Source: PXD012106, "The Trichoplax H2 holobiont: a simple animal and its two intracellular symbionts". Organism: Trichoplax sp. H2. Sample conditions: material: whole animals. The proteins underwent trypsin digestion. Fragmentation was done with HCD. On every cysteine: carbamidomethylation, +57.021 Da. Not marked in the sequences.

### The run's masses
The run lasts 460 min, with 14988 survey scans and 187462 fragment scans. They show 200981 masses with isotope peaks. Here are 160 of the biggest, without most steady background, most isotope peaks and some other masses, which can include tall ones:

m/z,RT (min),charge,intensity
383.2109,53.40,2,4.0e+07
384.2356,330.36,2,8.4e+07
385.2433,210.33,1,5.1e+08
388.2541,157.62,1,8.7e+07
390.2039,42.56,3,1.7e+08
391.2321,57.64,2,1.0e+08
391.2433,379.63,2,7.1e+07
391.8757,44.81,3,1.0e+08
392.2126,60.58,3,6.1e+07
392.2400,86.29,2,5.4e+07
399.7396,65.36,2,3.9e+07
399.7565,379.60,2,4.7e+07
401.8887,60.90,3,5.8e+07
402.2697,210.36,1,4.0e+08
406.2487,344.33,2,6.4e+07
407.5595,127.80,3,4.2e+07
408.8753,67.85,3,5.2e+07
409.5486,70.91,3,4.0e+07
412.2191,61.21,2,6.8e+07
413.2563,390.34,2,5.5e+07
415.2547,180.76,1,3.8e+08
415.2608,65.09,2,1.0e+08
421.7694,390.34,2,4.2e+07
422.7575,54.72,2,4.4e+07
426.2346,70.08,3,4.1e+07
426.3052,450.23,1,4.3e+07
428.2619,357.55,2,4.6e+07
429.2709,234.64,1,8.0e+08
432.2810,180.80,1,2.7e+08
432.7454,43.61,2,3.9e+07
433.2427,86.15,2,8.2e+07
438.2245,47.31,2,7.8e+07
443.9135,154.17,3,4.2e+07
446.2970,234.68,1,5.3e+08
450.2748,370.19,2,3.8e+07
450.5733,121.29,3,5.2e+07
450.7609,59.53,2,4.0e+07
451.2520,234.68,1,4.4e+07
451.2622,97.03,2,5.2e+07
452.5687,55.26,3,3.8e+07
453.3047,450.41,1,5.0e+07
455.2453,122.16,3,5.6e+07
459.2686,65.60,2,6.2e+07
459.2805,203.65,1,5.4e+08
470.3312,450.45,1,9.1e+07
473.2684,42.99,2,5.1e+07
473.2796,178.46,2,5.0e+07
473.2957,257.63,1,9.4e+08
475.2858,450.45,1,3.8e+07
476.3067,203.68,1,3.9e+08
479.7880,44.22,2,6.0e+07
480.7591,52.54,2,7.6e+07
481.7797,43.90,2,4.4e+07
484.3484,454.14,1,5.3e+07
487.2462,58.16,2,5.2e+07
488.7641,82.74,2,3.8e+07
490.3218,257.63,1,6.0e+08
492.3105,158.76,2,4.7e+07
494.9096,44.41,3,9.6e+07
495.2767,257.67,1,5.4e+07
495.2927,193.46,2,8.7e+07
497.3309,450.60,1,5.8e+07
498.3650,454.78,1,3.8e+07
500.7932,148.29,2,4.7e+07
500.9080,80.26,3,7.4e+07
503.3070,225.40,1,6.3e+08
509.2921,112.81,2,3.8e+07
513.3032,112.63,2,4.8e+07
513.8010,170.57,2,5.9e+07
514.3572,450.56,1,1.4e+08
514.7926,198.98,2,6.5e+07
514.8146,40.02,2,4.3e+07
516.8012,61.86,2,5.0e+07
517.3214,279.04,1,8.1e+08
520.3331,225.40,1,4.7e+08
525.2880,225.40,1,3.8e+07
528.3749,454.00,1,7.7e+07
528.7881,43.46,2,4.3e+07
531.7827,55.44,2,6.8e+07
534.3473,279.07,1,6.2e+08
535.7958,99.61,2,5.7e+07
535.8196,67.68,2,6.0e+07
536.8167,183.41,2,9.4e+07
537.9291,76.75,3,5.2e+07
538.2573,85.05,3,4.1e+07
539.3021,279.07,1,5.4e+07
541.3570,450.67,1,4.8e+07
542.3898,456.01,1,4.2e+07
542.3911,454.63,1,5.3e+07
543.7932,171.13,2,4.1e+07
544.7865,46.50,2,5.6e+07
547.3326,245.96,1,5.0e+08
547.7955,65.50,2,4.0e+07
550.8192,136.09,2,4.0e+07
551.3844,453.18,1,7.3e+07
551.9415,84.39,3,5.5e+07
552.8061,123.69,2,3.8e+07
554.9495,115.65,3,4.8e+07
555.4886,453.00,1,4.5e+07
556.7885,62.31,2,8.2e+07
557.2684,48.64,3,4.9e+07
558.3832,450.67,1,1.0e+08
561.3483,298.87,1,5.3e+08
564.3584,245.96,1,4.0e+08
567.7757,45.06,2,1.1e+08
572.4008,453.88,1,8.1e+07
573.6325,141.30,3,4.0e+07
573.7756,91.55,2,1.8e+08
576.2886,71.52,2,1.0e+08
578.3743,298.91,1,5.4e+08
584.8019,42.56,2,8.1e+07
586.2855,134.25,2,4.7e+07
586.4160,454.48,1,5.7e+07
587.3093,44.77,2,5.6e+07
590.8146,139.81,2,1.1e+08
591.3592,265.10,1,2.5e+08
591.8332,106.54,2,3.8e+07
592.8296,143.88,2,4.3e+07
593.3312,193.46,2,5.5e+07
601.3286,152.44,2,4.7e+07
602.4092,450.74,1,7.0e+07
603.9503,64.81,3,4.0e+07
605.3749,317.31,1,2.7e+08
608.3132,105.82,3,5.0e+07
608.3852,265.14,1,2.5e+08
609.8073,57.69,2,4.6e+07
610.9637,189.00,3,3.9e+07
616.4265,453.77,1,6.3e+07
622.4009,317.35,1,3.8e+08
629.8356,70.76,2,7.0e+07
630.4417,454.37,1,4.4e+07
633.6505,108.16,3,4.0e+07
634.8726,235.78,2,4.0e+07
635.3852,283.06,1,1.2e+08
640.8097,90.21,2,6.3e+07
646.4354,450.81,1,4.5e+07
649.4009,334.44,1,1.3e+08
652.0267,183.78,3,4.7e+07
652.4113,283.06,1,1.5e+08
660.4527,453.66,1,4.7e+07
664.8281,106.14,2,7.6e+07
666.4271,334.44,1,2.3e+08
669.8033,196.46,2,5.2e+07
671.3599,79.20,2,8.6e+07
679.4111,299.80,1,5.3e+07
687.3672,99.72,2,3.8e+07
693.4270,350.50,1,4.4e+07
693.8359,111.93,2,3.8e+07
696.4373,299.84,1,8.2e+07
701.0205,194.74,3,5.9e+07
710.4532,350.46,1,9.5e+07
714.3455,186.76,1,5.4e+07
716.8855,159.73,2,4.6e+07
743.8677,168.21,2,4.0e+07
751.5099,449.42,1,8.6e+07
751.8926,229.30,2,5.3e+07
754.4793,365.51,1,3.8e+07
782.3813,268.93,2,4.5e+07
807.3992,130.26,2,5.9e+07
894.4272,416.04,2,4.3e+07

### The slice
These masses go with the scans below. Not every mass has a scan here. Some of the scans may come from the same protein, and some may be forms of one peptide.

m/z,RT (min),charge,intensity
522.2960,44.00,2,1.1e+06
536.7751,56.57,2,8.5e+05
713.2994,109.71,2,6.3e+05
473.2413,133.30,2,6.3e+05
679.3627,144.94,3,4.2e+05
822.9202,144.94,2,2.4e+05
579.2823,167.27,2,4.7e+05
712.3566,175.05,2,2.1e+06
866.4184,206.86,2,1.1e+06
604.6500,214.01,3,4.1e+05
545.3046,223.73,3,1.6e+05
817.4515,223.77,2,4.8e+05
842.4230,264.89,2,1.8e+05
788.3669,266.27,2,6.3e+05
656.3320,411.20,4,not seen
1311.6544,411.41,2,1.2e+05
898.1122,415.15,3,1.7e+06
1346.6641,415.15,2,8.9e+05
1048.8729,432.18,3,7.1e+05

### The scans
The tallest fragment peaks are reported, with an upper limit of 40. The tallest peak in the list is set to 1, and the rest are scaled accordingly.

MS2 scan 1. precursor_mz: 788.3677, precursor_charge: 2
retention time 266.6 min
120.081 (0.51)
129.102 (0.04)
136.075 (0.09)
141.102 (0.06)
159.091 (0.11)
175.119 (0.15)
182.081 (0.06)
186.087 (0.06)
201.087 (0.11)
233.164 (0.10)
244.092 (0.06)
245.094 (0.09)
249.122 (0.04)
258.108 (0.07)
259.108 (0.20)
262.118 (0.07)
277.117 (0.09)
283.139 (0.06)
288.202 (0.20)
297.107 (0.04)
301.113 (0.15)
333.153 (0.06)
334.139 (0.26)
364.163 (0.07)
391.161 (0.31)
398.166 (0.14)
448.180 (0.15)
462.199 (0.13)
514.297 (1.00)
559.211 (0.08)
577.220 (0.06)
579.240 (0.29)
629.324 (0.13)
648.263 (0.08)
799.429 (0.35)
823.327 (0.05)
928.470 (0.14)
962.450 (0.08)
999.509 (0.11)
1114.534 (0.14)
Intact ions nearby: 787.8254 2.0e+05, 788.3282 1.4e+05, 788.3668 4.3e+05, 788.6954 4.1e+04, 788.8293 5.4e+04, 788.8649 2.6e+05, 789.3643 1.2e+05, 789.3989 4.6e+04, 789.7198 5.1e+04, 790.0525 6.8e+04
Annotated peaks: 175.119 -> y1 +R, 288.202 -> y2 +I, 514.297 -> y4 +PE, 629.324 -> y5 +D, 799.429 -> y7 +GL, 928.470 -> y8 +E, 999.509 -> y9 +A, 1114.534 -> y10 +D, 277.117 -> b2 +(ac)-SF, 334.139 -> b3 +G, 391.161 -> b4 +G, 462.199 -> b5 +A, 577.220 -> b6 +D, 648.263 -> b7 +A, 259.108 -> b2-H2O, 559.211 -> b6-H2O, 249.122 -> a2, 186.087 -> GGA internal, 201.087 -> AE internal, 244.092 -> GAD internal, 258.108 -> ADA internal, 262.118 -> FGG internal, 301.113 -> GGAD internal, 333.153 -> FGGA internal, 120.081 -> immonium F
Candidates:
1. (ac)-SFGGADAEGLDPEIR, confident, 99%
From: Mitochondrial import inner membrane translocase subunit (TRIADDRAFT_24994, B3RXF1, Trichoplax adhaerens)

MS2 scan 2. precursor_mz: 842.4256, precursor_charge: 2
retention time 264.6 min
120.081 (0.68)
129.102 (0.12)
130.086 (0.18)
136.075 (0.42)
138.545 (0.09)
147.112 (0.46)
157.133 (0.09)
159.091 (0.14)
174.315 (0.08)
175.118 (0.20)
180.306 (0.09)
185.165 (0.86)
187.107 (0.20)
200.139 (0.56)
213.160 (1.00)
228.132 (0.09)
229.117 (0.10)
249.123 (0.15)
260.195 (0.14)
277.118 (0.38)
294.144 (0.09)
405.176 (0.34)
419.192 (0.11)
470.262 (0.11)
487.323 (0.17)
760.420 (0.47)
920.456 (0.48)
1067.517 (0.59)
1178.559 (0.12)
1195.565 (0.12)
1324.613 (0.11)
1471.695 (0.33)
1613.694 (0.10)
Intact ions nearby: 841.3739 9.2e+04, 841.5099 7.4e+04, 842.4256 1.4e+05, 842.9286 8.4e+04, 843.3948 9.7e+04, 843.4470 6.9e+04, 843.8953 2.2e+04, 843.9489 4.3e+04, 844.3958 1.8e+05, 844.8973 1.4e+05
Annotated peaks: 147.112 -> y1 +K, 260.195 -> y2 +L, 487.323 -> y4 +NL, 760.420 -> y7 +GTD, 920.456 -> y8 +C, 1067.517 -> y9 +F, 1195.565 -> y10 +Q, 1324.613 -> y11 +E, 1471.695 -> y12 +F, 213.160 -> b2 +IV, 129.102 -> y1-H2O, 130.086 -> y1-NH3, 1178.559 -> y10-NH3, 185.165 -> a2, 200.139 -> NL-CO internal, 228.132 -> NL internal, 249.123 -> FE-CO internal, 277.118 -> FE internal, 405.176 -> FEQ internal, 120.081 -> immonium F
Candidates:
1. IVFEQFCGTDNLLK, confident, 99%
From: G protein-coupled receptor kinase (TRIADDRAFT_28308, B3S3B4, Trichoplax adhaerens)

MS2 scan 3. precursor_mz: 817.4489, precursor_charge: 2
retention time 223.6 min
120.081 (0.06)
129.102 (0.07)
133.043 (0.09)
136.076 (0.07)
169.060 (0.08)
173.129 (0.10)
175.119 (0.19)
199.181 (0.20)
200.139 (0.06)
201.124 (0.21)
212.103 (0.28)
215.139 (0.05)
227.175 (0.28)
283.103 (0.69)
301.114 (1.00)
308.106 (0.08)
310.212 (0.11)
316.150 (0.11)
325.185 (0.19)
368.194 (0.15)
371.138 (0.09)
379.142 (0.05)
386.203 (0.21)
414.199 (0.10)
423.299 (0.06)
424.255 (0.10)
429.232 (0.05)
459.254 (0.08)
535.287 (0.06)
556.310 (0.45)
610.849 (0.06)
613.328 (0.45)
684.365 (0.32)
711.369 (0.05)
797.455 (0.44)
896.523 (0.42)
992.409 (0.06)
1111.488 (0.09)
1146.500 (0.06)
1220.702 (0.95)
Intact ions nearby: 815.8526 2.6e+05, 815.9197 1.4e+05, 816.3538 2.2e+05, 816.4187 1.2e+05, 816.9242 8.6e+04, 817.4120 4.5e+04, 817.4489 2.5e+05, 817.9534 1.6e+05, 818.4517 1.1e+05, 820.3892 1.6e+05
Annotated peaks: 459.254 -> y5, 556.310 -> y6 +P, 613.328 -> y7 +G, 684.365 -> y8 +A, 797.455 -> y9 +I, 896.523 -> y10 +V, 1220.702 -> y13 +PNI, 610.849 -> y13++, 301.114 -> b3 +EGN, 414.199 -> b4 +L, 129.102 -> y1-H2O, 169.060 -> b2-H2O, 283.103 -> b3-H2O, 386.203 -> a4, 212.103 -> PN internal, 325.185 -> NLP internal, 424.255 -> PNIV internal
Candidates:
1. EGNLPNIVIAGPPGTGK, confident, 99%
From: Replication factor C subunit 2 (TRIADDRAFT_28707, B3S4I8, Trichoplax adhaerens)

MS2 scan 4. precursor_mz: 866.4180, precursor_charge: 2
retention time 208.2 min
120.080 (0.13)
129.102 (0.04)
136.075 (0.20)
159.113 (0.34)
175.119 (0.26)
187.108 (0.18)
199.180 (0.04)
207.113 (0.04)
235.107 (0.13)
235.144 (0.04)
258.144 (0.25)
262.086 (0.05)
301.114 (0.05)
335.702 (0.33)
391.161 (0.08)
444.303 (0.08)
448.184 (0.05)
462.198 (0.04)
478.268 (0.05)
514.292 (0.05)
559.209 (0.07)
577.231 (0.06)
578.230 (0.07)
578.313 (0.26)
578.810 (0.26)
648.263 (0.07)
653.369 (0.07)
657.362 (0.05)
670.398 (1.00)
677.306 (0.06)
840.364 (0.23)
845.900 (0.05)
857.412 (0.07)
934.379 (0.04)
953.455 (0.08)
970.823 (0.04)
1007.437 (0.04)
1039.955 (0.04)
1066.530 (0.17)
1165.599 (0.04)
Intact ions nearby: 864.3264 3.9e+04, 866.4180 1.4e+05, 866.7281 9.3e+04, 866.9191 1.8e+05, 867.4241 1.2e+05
Relative to scan 1, the neutral mass is about 156.10 Da heavier. Recurring here: that scan's b4, b5, b7 and y1. Shifted by that mass: scan 1's y2 to 444.303 (y3 here), y4 to 670.398 (y5 here).
Annotated peaks: 175.119 -> y1 +R, 444.303 -> y3 +IR, 670.398 -> y5 +PE, 478.268 -> y8++ +GLD, 578.313 -> y10++ +AE, 391.161 -> b4, 462.198 -> b5 +A, 648.263 -> b7 +DA, 653.369 -> y5-NH3, 559.209 -> b6-H2O, 857.412 -> precursor-H2O++, 301.114 -> GGAD internal, 120.080 -> immonium F, 578.810 -> y10++ isotope
Candidates:
1. (ac)-SFGGADAEGLDPEIRR, confident, 99%
From: Mitochondrial import inner membrane translocase subunit (TRIADDRAFT_24994, B3RXF1, Trichoplax adhaerens)

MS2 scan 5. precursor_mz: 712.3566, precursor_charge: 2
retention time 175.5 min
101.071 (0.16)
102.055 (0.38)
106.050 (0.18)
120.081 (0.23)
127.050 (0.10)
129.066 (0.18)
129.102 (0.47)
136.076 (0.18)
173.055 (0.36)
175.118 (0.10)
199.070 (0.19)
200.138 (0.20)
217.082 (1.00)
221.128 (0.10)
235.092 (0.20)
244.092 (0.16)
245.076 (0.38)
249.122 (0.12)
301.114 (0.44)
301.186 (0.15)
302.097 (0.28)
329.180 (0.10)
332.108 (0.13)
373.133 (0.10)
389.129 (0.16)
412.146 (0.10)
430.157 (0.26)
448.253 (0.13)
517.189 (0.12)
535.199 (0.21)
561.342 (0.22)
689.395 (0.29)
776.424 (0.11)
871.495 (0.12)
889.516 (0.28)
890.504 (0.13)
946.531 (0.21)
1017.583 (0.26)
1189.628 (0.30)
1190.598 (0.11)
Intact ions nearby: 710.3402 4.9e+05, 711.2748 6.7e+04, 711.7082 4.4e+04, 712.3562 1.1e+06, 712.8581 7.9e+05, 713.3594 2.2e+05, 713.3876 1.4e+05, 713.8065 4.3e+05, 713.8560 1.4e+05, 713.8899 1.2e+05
Annotated peaks: -
Candidates: unidentified

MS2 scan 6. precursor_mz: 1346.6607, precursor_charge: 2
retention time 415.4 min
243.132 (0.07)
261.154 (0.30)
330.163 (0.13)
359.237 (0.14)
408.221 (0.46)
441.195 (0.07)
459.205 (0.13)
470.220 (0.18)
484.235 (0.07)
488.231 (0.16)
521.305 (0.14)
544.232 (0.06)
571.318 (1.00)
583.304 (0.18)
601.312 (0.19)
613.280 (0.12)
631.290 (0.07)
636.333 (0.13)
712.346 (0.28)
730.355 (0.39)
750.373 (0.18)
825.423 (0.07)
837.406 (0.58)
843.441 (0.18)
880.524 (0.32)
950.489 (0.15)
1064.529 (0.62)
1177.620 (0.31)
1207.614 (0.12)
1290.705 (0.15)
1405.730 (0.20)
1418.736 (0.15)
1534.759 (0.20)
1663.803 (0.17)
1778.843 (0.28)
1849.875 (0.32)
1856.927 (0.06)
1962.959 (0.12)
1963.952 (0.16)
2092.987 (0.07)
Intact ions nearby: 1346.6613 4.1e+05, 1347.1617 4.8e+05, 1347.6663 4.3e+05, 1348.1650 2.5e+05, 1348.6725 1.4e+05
Annotated peaks: 261.154 -> y2 +NK, 408.221 -> y3 +F, 521.305 -> y4 +I, 636.333 -> y5 +D, 750.373 -> y6 +N, 837.406 -> y7 +S, 950.489 -> y8 +L, 1064.529 -> y9 +N, 1177.620 -> y10 +I, 1290.705 -> y11 +I, 1405.730 -> y12 +D, 1534.759 -> y13 +E, 1663.803 -> y14 +E, 1778.843 -> y15 +D, 1849.875 -> y16 +A, 1962.959 -> y17 +I, 488.231 -> b5, 601.312 -> b6 +L, 730.355 -> b7 +E, 843.441 -> b8 +I, 470.220 -> b5-H2O, 583.304 -> b6-H2O, 712.346 -> b7-H2O, 825.423 -> b8-H2O, 243.132 -> EL internal, 330.163 -> SEL internal, 459.205 -> SELE internal, 1963.952 -> y17 isotope
Candidates:
1. TAVSELEIADEEDIINLSNDIFNK, confident, 99%
From: G protein-coupled receptor kinase (TRIADDRAFT_28308, B3S3B4, Trichoplax adhaerens)

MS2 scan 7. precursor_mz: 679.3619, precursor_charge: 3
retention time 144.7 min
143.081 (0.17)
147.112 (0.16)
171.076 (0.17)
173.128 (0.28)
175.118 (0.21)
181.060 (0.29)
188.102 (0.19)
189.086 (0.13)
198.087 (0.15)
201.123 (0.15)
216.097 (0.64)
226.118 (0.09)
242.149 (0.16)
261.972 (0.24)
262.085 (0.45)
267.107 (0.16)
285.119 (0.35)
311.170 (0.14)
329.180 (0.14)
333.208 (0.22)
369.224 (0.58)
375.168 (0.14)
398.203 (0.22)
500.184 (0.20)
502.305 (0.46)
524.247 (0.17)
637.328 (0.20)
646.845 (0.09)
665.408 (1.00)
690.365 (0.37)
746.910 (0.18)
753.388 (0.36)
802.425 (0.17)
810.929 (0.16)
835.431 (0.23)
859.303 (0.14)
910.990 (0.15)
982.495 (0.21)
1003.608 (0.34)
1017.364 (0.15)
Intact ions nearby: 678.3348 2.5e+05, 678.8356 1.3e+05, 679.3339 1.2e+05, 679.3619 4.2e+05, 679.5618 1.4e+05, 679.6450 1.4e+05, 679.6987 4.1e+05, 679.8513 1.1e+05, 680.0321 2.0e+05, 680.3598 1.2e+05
Annotated peaks: 175.118 -> y1 +R, 369.224 -> y3 +PP, 665.408 -> y6 +PAK, 333.208 -> y6++, 1003.608 -> y10, 502.305 -> y10++, 646.845 -> y13++ +DSS, 690.365 -> y14++ +S, 746.910 -> y15++ +I, 810.929 -> y16++ +Q, 910.990 -> y18++ +SL, 216.097 -> b2 +NT, 802.425 -> y16-NH3++, 198.087 -> b2-H2O, 285.119 -> b3-H2O, 398.203 -> b4-H2O, 188.102 -> a2, 171.076 -> TS-H2O internal, 173.128 -> SL-CO internal, 189.086 -> TS internal, 201.123 -> SL internal, 226.118 -> PGA internal, 242.149 -> LQ internal, 311.170 -> SLQ-H2O internal, 329.180 -> SLQ internal
Candidates:
1. NTSLQISDSSPGAIPAKPPR, fairly confident, 90%
From: C2 DOCK-type domain-containing protein (TRIADDRAFT_58664, B3S3C0, Trichoplax adhaerens)

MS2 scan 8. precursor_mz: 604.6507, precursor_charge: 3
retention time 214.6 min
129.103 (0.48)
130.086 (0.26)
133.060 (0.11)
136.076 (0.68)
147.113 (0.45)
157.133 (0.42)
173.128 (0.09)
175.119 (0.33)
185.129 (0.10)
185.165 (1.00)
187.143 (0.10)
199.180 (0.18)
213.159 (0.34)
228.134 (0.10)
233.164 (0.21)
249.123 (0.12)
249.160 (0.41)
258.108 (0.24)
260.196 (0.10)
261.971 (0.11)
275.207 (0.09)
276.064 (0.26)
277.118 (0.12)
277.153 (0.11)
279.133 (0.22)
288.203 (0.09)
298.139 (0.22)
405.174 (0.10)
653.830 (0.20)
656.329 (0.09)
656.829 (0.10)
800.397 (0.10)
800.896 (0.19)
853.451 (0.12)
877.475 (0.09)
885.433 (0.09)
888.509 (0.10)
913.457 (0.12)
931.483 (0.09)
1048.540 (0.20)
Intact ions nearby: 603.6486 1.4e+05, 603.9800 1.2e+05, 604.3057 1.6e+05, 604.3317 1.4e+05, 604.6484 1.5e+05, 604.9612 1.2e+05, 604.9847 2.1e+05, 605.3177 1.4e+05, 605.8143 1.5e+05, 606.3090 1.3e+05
Relative to scan 2, this peptide measures about 128.09 Da heavier. The peaks in common include that scan's b2 and y1. Moved by the same mass: that scan's y7 to 888.509 (y8 here), y8 to 1048.540 (y9 here).
Annotated peaks: 147.113 -> y1 +K, 275.207 -> y2 +K, 888.509 -> y8, 1048.540 -> y9 +C, 800.397 -> y13++, 213.159 -> b2 +IV, 129.103 -> y1-H2O, 130.086 -> y1-NH3, 653.830 -> y11-NH3++, 185.165 -> a2, 405.174 -> FEQ internal, 800.896 -> y13++ isotope
Candidates:
1. IVFEQFCGTDNLLKK, fairly confident, 90%
From: G protein-coupled receptor kinase (TRIADDRAFT_28308, B3S3B4, Trichoplax adhaerens)

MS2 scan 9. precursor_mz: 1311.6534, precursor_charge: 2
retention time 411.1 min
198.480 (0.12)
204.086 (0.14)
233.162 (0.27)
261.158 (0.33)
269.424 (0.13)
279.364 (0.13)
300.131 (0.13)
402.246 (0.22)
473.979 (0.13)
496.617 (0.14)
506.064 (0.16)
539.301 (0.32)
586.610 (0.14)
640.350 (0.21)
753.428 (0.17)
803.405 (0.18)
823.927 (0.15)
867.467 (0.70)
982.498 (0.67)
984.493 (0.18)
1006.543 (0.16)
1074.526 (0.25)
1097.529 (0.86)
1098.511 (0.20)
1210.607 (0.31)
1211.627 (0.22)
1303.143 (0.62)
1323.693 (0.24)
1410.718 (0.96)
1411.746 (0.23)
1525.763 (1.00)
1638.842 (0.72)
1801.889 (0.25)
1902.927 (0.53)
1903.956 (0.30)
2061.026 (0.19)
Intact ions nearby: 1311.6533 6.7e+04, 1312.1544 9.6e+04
Annotated peaks: 402.246 -> y3 +QVR, 539.301 -> y4 +H, 640.350 -> y5 +T, 753.428 -> y6 +L, 867.467 -> y7 +N, 982.498 -> y8 +D, 1097.529 -> y9 +D, 1210.607 -> y10 +I, 1323.693 -> y11 +L, 1410.718 -> y12 +S, 1638.842 -> y14 +LD, 1801.889 -> y15 +Y, 1902.927 -> y16 +T, 2061.026 -> y18 +SA, 1074.526 -> y19++ +S, 261.158 -> b2 +FL, 1525.763 -> b14, 803.405 -> b8-H2O, 233.162 -> a2, 1303.143 -> precursor-NH3++
Candidates:
1. FLVDSSATYLDSLIDDNLTHQVR, confident, 99%
From: G protein-coupled receptor kinase (TRIADDRAFT_28308, B3S3B4, Trichoplax adhaerens)

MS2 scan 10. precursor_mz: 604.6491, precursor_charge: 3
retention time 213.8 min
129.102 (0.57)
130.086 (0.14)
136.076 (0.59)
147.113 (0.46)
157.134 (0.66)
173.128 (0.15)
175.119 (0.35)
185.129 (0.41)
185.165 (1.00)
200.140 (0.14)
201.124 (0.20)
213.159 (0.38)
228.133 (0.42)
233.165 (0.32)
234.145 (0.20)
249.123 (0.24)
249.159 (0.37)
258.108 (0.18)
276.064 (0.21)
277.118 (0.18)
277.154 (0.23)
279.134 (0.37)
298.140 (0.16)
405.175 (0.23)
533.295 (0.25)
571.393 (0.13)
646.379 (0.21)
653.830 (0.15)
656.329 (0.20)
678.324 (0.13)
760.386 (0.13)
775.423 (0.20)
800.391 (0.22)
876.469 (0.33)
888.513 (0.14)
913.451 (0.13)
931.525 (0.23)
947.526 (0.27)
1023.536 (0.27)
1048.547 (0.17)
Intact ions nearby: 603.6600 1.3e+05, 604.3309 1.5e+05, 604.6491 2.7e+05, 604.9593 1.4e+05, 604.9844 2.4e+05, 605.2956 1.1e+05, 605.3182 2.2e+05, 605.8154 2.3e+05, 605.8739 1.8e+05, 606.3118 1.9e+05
The same precursor as scan 8. The peaks in common include scan 8's b2, y1, y8, y9 and y13++.
Annotated peaks: 147.113 -> y1 +K, 888.513 -> y8, 1048.547 -> y9 +C, 800.391 -> y13++, 213.159 -> b2 +IV, 129.102 -> y1-H2O, 130.086 -> y1-NH3, 653.830 -> y11-NH3++, 185.165 -> a2, 405.175 -> FEQ internal
Candidates:
1. IVFEQFCGTDNLLKK, fairly confident, 90%
From: G protein-coupled receptor kinase (TRIADDRAFT_28308, B3S3B4, Trichoplax adhaerens)

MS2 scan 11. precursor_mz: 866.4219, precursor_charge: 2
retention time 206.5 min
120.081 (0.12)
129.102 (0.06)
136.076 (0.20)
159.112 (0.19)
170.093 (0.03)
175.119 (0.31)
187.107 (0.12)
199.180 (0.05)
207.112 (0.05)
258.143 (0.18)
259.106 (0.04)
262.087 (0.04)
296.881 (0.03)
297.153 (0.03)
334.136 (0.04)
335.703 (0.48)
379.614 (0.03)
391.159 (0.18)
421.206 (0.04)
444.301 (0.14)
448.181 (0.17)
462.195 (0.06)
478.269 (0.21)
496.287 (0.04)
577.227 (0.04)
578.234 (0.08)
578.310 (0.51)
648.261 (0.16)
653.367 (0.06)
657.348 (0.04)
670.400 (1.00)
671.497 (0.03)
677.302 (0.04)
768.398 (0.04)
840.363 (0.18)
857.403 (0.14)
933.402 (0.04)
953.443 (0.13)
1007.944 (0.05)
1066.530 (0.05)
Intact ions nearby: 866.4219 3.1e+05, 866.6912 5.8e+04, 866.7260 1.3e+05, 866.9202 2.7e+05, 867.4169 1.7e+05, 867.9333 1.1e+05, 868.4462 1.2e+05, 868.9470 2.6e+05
Same precursor as scan 4, but 2 min earlier. The peaks in common include that scan's b4, b5, b7, y1, y3, y5, y8++ and y10++.
Annotated peaks: 175.119 -> y1 +R, 444.301 -> y3 +IR, 670.400 -> y5 +PE, 478.269 -> y8++ +GLD, 578.310 -> y10++ +AE, 334.136 -> b3 +(ac)-SFG, 391.159 -> b4 +G, 462.195 -> b5 +A, 577.227 -> b6 +D, 648.261 -> b7 +A, 653.367 -> y5-NH3, 768.398 -> y6-NH3, 259.106 -> b2-H2O, 857.403 -> precursor-H2O++, 496.287 -> PEIR internal, 120.081 -> immonium F
Candidates:
1. (ac)-SFGGADAEGLDPEIRR, confident, 99%
From: Mitochondrial import inner membrane translocase subunit (TRIADDRAFT_24994, B3RXF1, Trichoplax adhaerens)

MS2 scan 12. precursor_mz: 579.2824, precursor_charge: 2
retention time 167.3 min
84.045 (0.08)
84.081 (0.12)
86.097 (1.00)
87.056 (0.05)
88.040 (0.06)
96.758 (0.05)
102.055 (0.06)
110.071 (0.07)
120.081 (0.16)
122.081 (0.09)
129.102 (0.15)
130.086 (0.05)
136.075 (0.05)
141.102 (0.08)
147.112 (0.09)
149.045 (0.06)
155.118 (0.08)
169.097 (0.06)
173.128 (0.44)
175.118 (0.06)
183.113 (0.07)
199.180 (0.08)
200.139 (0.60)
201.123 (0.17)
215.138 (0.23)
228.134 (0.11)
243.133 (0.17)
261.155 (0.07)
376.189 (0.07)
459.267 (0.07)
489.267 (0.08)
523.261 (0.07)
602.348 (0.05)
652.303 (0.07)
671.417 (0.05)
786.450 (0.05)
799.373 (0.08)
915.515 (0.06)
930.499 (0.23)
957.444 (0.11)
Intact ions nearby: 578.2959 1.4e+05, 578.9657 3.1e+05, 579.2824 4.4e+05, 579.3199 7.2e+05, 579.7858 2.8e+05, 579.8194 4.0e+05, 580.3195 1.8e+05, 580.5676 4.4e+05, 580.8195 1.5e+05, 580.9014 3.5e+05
Annotated peaks: 175.118 -> y1 +R, 376.189 -> y4 +GGS, 523.261 -> y5 +F, 652.303 -> y6 +E, 799.373 -> y7 +F, 957.444 -> y9 +GT, 201.123 -> b2 +SL, 183.113 -> b2-H2O, 173.128 -> a2, 84.045 -> immonium E-H2O, 86.097 -> immonium L/I, 102.055 -> immonium E, 120.081 -> immonium F
Candidates:
1. SLGTFEFGGSR, confident, 99%
From: NtA domain-containing protein (TRIADDRAFT_53034, B3RN45, Trichoplax adhaerens)

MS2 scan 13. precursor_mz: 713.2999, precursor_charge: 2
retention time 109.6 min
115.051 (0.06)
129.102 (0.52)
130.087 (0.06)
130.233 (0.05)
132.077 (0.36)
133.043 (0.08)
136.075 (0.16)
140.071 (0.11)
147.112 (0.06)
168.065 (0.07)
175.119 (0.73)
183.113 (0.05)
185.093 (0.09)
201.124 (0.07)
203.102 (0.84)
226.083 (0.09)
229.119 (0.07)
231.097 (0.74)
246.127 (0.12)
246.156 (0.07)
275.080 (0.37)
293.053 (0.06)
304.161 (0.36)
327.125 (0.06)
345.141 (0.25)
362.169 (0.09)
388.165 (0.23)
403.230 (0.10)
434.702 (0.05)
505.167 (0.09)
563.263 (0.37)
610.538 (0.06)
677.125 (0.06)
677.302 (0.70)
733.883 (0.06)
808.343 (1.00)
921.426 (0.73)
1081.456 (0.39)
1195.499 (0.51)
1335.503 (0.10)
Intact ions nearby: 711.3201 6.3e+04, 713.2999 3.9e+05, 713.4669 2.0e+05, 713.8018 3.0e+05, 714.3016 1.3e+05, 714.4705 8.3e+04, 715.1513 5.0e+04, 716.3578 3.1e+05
Annotated peaks: 175.119 -> y1 +R, 304.161 -> y2 +E, 403.230 -> y3 +V, 563.263 -> y4 +C, 677.302 -> y5 +N, 808.343 -> y6 +M, 921.426 -> y7 +L, 1081.456 -> y8 +C, 1195.499 -> y9 +N, 231.097 -> b2 +TE, 345.141 -> b3 +N, 505.167 -> b4 +C, 327.125 -> b3-H2O, 203.102 -> a2, 201.124 -> VE-CO internal, 229.119 -> VE internal, 275.080 -> NC internal, 388.165 -> NCL internal, 133.043 -> immonium C(cam)
Candidates:
1. TENCLMNCVER, confident, 99%
From: Mitochondrial import inner membrane translocase subunit (TRIADDRAFT_24994, B3RXF1, Trichoplax adhaerens)

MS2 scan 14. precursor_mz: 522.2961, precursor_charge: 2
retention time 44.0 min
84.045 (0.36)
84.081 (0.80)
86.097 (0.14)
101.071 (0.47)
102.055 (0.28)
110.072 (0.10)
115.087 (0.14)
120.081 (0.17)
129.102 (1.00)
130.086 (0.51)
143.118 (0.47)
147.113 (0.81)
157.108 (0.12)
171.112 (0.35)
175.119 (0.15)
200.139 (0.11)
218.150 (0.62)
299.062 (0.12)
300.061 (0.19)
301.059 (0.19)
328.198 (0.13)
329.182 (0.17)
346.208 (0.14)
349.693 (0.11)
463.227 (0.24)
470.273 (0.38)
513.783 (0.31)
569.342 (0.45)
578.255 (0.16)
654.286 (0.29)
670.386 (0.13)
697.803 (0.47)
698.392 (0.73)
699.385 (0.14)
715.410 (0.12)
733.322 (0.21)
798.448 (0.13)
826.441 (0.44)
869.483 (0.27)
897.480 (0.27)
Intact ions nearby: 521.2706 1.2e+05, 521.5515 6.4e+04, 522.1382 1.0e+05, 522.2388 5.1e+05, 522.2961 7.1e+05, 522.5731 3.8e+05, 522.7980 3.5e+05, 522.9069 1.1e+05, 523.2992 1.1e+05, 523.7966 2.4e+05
Annotated peaks: 147.113 -> y1 +K, 218.150 -> y2 +A, 346.208 -> y3 +Q, 470.273 -> b4, 569.342 -> b5 +V, 349.693 -> b6++ +E, 826.441 -> b7 +Q, 897.480 -> b8 +A, 129.102 -> y1-H2O, 130.086 -> y1-NH3, 200.139 -> y2-H2O, 328.198 -> y3-H2O, 329.182 -> y3-NH3, 798.448 -> a7, 869.483 -> a8, 513.783 -> precursor-NH3++, 84.045 -> immonium E-H2O, 84.081 -> immonium K-NH3, 86.097 -> immonium L/I, 101.071 -> immonium Q, 102.055 -> immonium E
Candidates:
1. RALEVEQAK, confident, 99%
From: Mitochondrial import inner membrane translocase subunit (TRIADDRAFT_24994, B3RXF1, Trichoplax adhaerens)

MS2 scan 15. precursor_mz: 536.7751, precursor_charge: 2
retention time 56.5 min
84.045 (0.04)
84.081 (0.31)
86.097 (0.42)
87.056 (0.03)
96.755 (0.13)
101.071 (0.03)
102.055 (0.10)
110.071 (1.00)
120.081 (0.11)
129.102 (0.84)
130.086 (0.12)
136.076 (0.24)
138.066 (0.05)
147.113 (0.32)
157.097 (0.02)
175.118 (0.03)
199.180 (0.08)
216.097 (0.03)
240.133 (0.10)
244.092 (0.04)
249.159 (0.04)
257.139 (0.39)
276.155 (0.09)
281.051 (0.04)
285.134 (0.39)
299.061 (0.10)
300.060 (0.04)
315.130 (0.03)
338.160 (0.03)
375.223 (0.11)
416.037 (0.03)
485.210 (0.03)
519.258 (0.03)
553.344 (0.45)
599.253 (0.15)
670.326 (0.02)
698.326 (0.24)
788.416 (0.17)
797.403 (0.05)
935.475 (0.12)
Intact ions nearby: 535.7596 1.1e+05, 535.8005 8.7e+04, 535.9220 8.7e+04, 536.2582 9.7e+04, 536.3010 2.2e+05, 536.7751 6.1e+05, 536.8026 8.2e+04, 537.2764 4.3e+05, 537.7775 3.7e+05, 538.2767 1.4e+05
Annotated peaks: 147.113 -> y1 +K, 276.155 -> y2 +E, 375.223 -> y3 +V, 788.416 -> y7, 935.475 -> y8 +F, 285.134 -> b2 +HF, 485.210 -> b4 +AE, 599.253 -> b5 +N, 698.326 -> b6 +V, 797.403 -> b7 +V, 129.102 -> y1-H2O, 130.086 -> y1-NH3, 338.160 -> b3-H2O, 257.139 -> a2, 670.326 -> a6, 216.097 -> EN-CO internal, 244.092 -> EN internal, 315.130 -> AEN internal, 84.045 -> immonium E-H2O, 84.081 -> immonium K-NH3, 87.056 -> immonium N, 102.055 -> immonium E, 110.071 -> immonium H, 120.081 -> immonium F
Candidates:
1. HFAENVVEK, confident, 99%
From: ATP-grasp domain-containing protein (TRIADDRAFT_53893, B3RMC0, Trichoplax adhaerens)

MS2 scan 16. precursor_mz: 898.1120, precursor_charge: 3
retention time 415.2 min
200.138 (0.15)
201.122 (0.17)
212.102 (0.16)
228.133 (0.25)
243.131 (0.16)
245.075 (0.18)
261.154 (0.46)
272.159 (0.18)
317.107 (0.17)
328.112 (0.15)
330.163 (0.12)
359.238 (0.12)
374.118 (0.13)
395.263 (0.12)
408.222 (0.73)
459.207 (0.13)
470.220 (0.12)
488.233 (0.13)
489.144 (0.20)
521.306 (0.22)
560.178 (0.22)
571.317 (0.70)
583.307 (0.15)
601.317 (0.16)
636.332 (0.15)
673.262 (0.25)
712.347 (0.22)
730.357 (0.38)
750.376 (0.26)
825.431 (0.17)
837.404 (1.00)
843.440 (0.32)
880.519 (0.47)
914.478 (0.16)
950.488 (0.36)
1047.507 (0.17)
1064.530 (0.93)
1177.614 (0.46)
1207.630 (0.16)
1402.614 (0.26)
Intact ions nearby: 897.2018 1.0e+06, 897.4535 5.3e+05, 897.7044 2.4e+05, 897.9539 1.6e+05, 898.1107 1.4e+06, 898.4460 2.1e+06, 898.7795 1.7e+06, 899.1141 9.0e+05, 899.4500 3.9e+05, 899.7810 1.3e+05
The same neutral mass as scan 6, in a different charge state and at about the same time. Recurring here: that scan's y3, y4, y5, y6, y7, y8, y9 and y10.
Annotated peaks: 261.154 -> y2 +NK, 408.222 -> y3 +F, 521.306 -> y4 +I, 636.332 -> y5 +D, 750.376 -> y6 +N, 837.404 -> y7 +S, 950.488 -> y8 +L, 1064.530 -> y9 +N, 1177.614 -> y10 +I, 272.159 -> b3 +TAV, 488.233 -> b5 +SE, 601.317 -> b6 +L, 730.357 -> b7 +E, 843.440 -> b8 +I, 914.478 -> b9 +A, 1402.614 -> b13, 1047.507 -> y9-NH3, 470.220 -> b5-H2O, 583.307 -> b6-H2O, 712.347 -> b7-H2O, 825.431 -> b8-H2O, 200.138 -> IN-CO internal, 201.122 -> LS internal, 228.133 -> IN internal, 243.131 -> EL internal, 245.075 -> DE internal, 317.107 -> SND internal, 330.163 -> SEL internal, 374.118 -> DEE internal, 459.207 -> SELE internal, 489.144 -> DEED internal
Candidates:
1. TAVSELEIADEEDIINLSNDIFNK, confident, 99%
From: G protein-coupled receptor kinase (TRIADDRAFT_28308, B3S3B4, Trichoplax adhaerens)
Further peaks fit a co-eluting peptide: VLLSICSLLCDPNPDDPLVPDIAR, charge 3, m/z 898.13; its peaks: 359.238 -> y3, 571.317 -> y5, 880.519 -> y8, 1207.630 -> y11

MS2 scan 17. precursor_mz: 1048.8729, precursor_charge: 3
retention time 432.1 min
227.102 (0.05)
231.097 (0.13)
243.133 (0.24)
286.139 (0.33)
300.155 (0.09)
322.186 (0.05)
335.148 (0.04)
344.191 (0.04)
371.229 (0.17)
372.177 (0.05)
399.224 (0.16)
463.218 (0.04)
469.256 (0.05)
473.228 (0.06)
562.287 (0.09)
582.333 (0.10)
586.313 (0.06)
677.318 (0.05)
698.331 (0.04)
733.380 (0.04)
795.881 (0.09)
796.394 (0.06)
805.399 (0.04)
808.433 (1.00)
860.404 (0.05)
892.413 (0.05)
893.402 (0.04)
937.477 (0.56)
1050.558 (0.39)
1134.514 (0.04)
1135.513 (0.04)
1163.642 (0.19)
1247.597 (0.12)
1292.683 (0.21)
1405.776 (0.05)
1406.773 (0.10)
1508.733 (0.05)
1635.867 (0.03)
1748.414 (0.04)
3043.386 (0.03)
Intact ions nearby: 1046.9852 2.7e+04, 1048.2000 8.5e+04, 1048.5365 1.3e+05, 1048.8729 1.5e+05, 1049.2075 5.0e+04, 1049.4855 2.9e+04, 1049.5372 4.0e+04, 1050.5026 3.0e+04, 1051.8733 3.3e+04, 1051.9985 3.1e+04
Annotated peaks: 322.186 -> y2 +FR, 469.256 -> y3 +F, 582.333 -> y4 +L, 808.433 -> y6 +PE, 937.477 -> y7 +E, 1050.558 -> y8 +L, 1163.642 -> y9 +L, 1292.683 -> y10 +E, 1405.776 -> y11 +I, 1635.867 -> y13 +TE, 286.139 -> b3 +VDA, 399.224 -> b4 +I, 562.287 -> b5 +Y, 677.318 -> b6 +D, 892.413 -> b8 +SQ, 1134.514 -> b10 +NQ, 1247.597 -> b11 +L, 371.229 -> a4, 227.102 -> EP internal, 231.097 -> TE internal, 243.133 -> EI internal, 300.155 -> DAI internal, 372.177 -> EIE internal, 463.218 -> DAIY internal, 1135.513 -> b10 isotope, 1406.773 -> y11 isotope
Candidates:
1. VDAIYDSQNQLFLTEIELLEPELFFR picked at isotope +2, confident, 99%
From: ATP-grasp domain-containing protein (TRIADDRAFT_53893, B3RMC0, Trichoplax adhaerens)

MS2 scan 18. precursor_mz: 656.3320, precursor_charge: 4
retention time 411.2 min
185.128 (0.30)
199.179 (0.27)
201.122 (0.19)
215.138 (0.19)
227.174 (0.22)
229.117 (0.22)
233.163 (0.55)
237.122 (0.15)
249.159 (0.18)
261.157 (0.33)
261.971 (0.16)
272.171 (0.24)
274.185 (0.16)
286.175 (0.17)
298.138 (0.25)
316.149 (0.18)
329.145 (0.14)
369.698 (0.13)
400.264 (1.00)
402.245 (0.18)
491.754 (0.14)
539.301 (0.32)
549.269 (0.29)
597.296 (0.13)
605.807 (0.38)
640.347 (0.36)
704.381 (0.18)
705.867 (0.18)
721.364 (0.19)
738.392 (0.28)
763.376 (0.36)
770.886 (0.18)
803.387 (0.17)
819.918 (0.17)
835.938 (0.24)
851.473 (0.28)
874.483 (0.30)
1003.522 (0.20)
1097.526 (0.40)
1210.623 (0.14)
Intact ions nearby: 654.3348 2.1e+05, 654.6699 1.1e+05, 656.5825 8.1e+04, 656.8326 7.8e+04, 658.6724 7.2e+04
Same neutral mass as scan 9, in a different charge state and at about the same time. Shared peaks include scan 9's b2, y3, y4, y5, y9 and y10.
Annotated peaks: 274.185 -> y2 +VR, 402.245 -> y3 +Q, 539.301 -> y4 +H, 640.347 -> y5 +T, 491.754 -> y8++ +DNL, 1097.526 -> y9 +D, 549.269 -> y9++, 1210.623 -> y10 +I, 605.807 -> y10++, 705.867 -> y12++ +SL, 763.376 -> y13++ +D, 819.918 -> y14++ +L, 261.157 -> b2 +FL, 597.296 -> y10-NH3++, 803.387 -> b8-H2O, 233.163 -> a2, 199.179 -> LI-CO internal, 201.122 -> SL internal, 215.138 -> LT internal, 227.174 -> LI internal, 229.117 -> LD internal, 298.138 -> LDS-H2O internal, 316.149 -> LDS internal
Candidates:
1. FLVDSSATYLDSLIDDNLTHQVR, confident, 99%
From: G protein-coupled receptor kinase (TRIADDRAFT_28308, B3S3B4, Trichoplax adhaerens)
Further peaks fit a co-eluting peptide: IPAGNWVLIEGIDESIIK, charge 3, m/z 656.37; its peaks: 704.381 -> y6, 738.392 -> b7, 851.473 -> b8, 874.483 -> y8, 1003.522 -> y9

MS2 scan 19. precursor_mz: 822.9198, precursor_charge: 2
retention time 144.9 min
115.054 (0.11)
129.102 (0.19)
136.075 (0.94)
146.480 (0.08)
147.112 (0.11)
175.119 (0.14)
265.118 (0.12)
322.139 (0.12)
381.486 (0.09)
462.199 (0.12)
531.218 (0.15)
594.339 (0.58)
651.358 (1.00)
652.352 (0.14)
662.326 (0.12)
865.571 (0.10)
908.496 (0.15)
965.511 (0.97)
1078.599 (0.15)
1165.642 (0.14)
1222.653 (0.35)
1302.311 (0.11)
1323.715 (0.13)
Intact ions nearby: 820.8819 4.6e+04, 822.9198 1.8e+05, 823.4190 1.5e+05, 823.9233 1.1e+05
Annotated peaks: 175.119 -> y1 +R, 594.339 -> y5, 651.358 -> y6 +G, 908.496 -> y9 +SGI, 965.511 -> y10 +G, 1078.599 -> y11 +I, 1165.642 -> y12 +S, 1222.653 -> y13 +G, 1323.715 -> y14 +T, 322.139 -> b3 +SAY, 462.199 -> b5-H2O, 662.326 -> b7-H2O, 265.118 -> YT internal, 136.075 -> immonium Y
Candidates:
1. SAYTGSIGSGIGPPPQR, confident, 99%
From: Uncharacterized protein (TRIADDRAFT_2109, B3SDI7, Trichoplax adhaerens)

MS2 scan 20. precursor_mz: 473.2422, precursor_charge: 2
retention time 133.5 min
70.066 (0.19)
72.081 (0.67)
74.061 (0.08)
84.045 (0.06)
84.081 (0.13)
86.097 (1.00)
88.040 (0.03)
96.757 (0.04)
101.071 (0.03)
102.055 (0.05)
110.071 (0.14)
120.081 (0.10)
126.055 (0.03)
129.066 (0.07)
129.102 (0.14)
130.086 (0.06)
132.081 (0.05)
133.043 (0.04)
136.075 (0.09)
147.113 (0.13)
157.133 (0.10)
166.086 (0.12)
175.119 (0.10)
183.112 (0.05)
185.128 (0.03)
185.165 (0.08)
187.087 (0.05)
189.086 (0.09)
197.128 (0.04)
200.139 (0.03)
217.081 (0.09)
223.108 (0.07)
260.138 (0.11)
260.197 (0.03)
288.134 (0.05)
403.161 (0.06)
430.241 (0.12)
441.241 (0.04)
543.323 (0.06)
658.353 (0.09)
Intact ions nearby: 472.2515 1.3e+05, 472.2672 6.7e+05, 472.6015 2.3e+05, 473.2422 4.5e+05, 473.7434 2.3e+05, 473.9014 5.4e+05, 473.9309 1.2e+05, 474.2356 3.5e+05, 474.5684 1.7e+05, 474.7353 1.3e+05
Annotated peaks: 175.119 -> y1 +R, 430.241 -> y4 +PSA, 543.323 -> y5 +I, 658.353 -> y6 +D, 288.134 -> b2 +TW, 403.161 -> b3 +D, 74.061 -> a1, 260.138 -> a2, 70.066 -> immonium P, 86.097 -> immonium L/I, 88.040 -> immonium D
Candidates:
1. TWDIPSAR, tentative, 60%
2. anything else, tentative, 40%
From: Uncharacterized protein (TRIADDRAFT_27735, B3S1N9, Trichoplax adhaerens), if the peptide is right

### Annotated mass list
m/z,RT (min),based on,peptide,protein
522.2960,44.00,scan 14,RALEVEQAK,Mitochondrial import inner membrane translocase subunit (B3RXF1)
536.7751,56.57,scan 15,HFAENVVEK,ATP-grasp domain-containing protein (B3RMC0)
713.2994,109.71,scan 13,TENCLMNCVER,Mitochondrial import inner membrane translocase subunit (B3RXF1)
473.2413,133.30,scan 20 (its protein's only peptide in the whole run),TWDIPSAR (uncertain),"Uncharacterized protein (B3S1N9), if the peptide is right (rests on one peptide)"
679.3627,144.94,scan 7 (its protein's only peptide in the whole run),NTSLQISDSSPGAIPAKPPR,C2 DOCK-type domain-containing protein (B3S3C0) (rests on one peptide)
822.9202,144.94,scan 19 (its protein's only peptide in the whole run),SAYTGSIGSGIGPPPQR,Uncharacterized protein (B3SDI7) (rests on one peptide)
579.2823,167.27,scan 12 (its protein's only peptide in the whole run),SLGTFEFGGSR,NtA domain-containing protein (B3RN45) (rests on one peptide)
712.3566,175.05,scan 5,not assigned,-
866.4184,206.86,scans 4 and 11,(ac)-SFGGADAEGLDPEIRR,Mitochondrial import inner membrane translocase subunit (B3RXF1)
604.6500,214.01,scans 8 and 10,IVFEQFCGTDNLLKK,G protein-coupled receptor kinase (B3S3B4)
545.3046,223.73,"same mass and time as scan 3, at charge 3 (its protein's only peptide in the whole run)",EGNLPNIVIAGPPGTGK,Replication factor C subunit 2 (B3S4I8) (rests on one peptide)
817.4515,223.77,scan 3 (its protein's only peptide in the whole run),EGNLPNIVIAGPPGTGK,Replication factor C subunit 2 (B3S4I8) (rests on one peptide)
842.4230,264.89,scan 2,IVFEQFCGTDNLLK,G protein-coupled receptor kinase (B3S3B4)
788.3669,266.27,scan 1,(ac)-SFGGADAEGLDPEIR,Mitochondrial import inner membrane translocase subunit (B3RXF1)
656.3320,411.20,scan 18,FLVDSSATYLDSLIDDNLTHQVR,G protein-coupled receptor kinase (B3S3B4)
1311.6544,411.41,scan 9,FLVDSSATYLDSLIDDNLTHQVR,G protein-coupled receptor kinase (B3S3B4)
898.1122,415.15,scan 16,TAVSELEIADEEDIINLSNDIFNK,G protein-coupled receptor kinase (B3S3B4)
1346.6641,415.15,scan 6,TAVSELEIADEEDIINLSNDIFNK,G protein-coupled receptor kinase (B3S3B4)
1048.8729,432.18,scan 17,VDAIYDSQNQLFLTEIELLEPELFFR picked at isotope +2,ATP-grasp domain-containing protein (B3RMC0)

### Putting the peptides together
- Scans 1, 4, 11, 13 and 14: 4 peptides of Mitochondrial import inner membrane translocase subunit (TRIADDRAFT_24994, B3RXF1, Trichoplax adhaerens). These scans cover residues 2-25 and 55-65 of its 87 residues.
- Scans 2, 6, 8, 9, 10, 16 and 18: 4 peptides of G protein-coupled receptor kinase (TRIADDRAFT_28308, B3S3B4, Trichoplax adhaerens). These scans cover residues 65-79 and 85-131 of its 571 residues.
- Scans 15 and 17: 2 peptides of ATP-grasp domain-containing protein (TRIADDRAFT_53893, B3RMC0, Trichoplax adhaerens). These scans cover residues 239-247 and 257-282 of its 305 residues.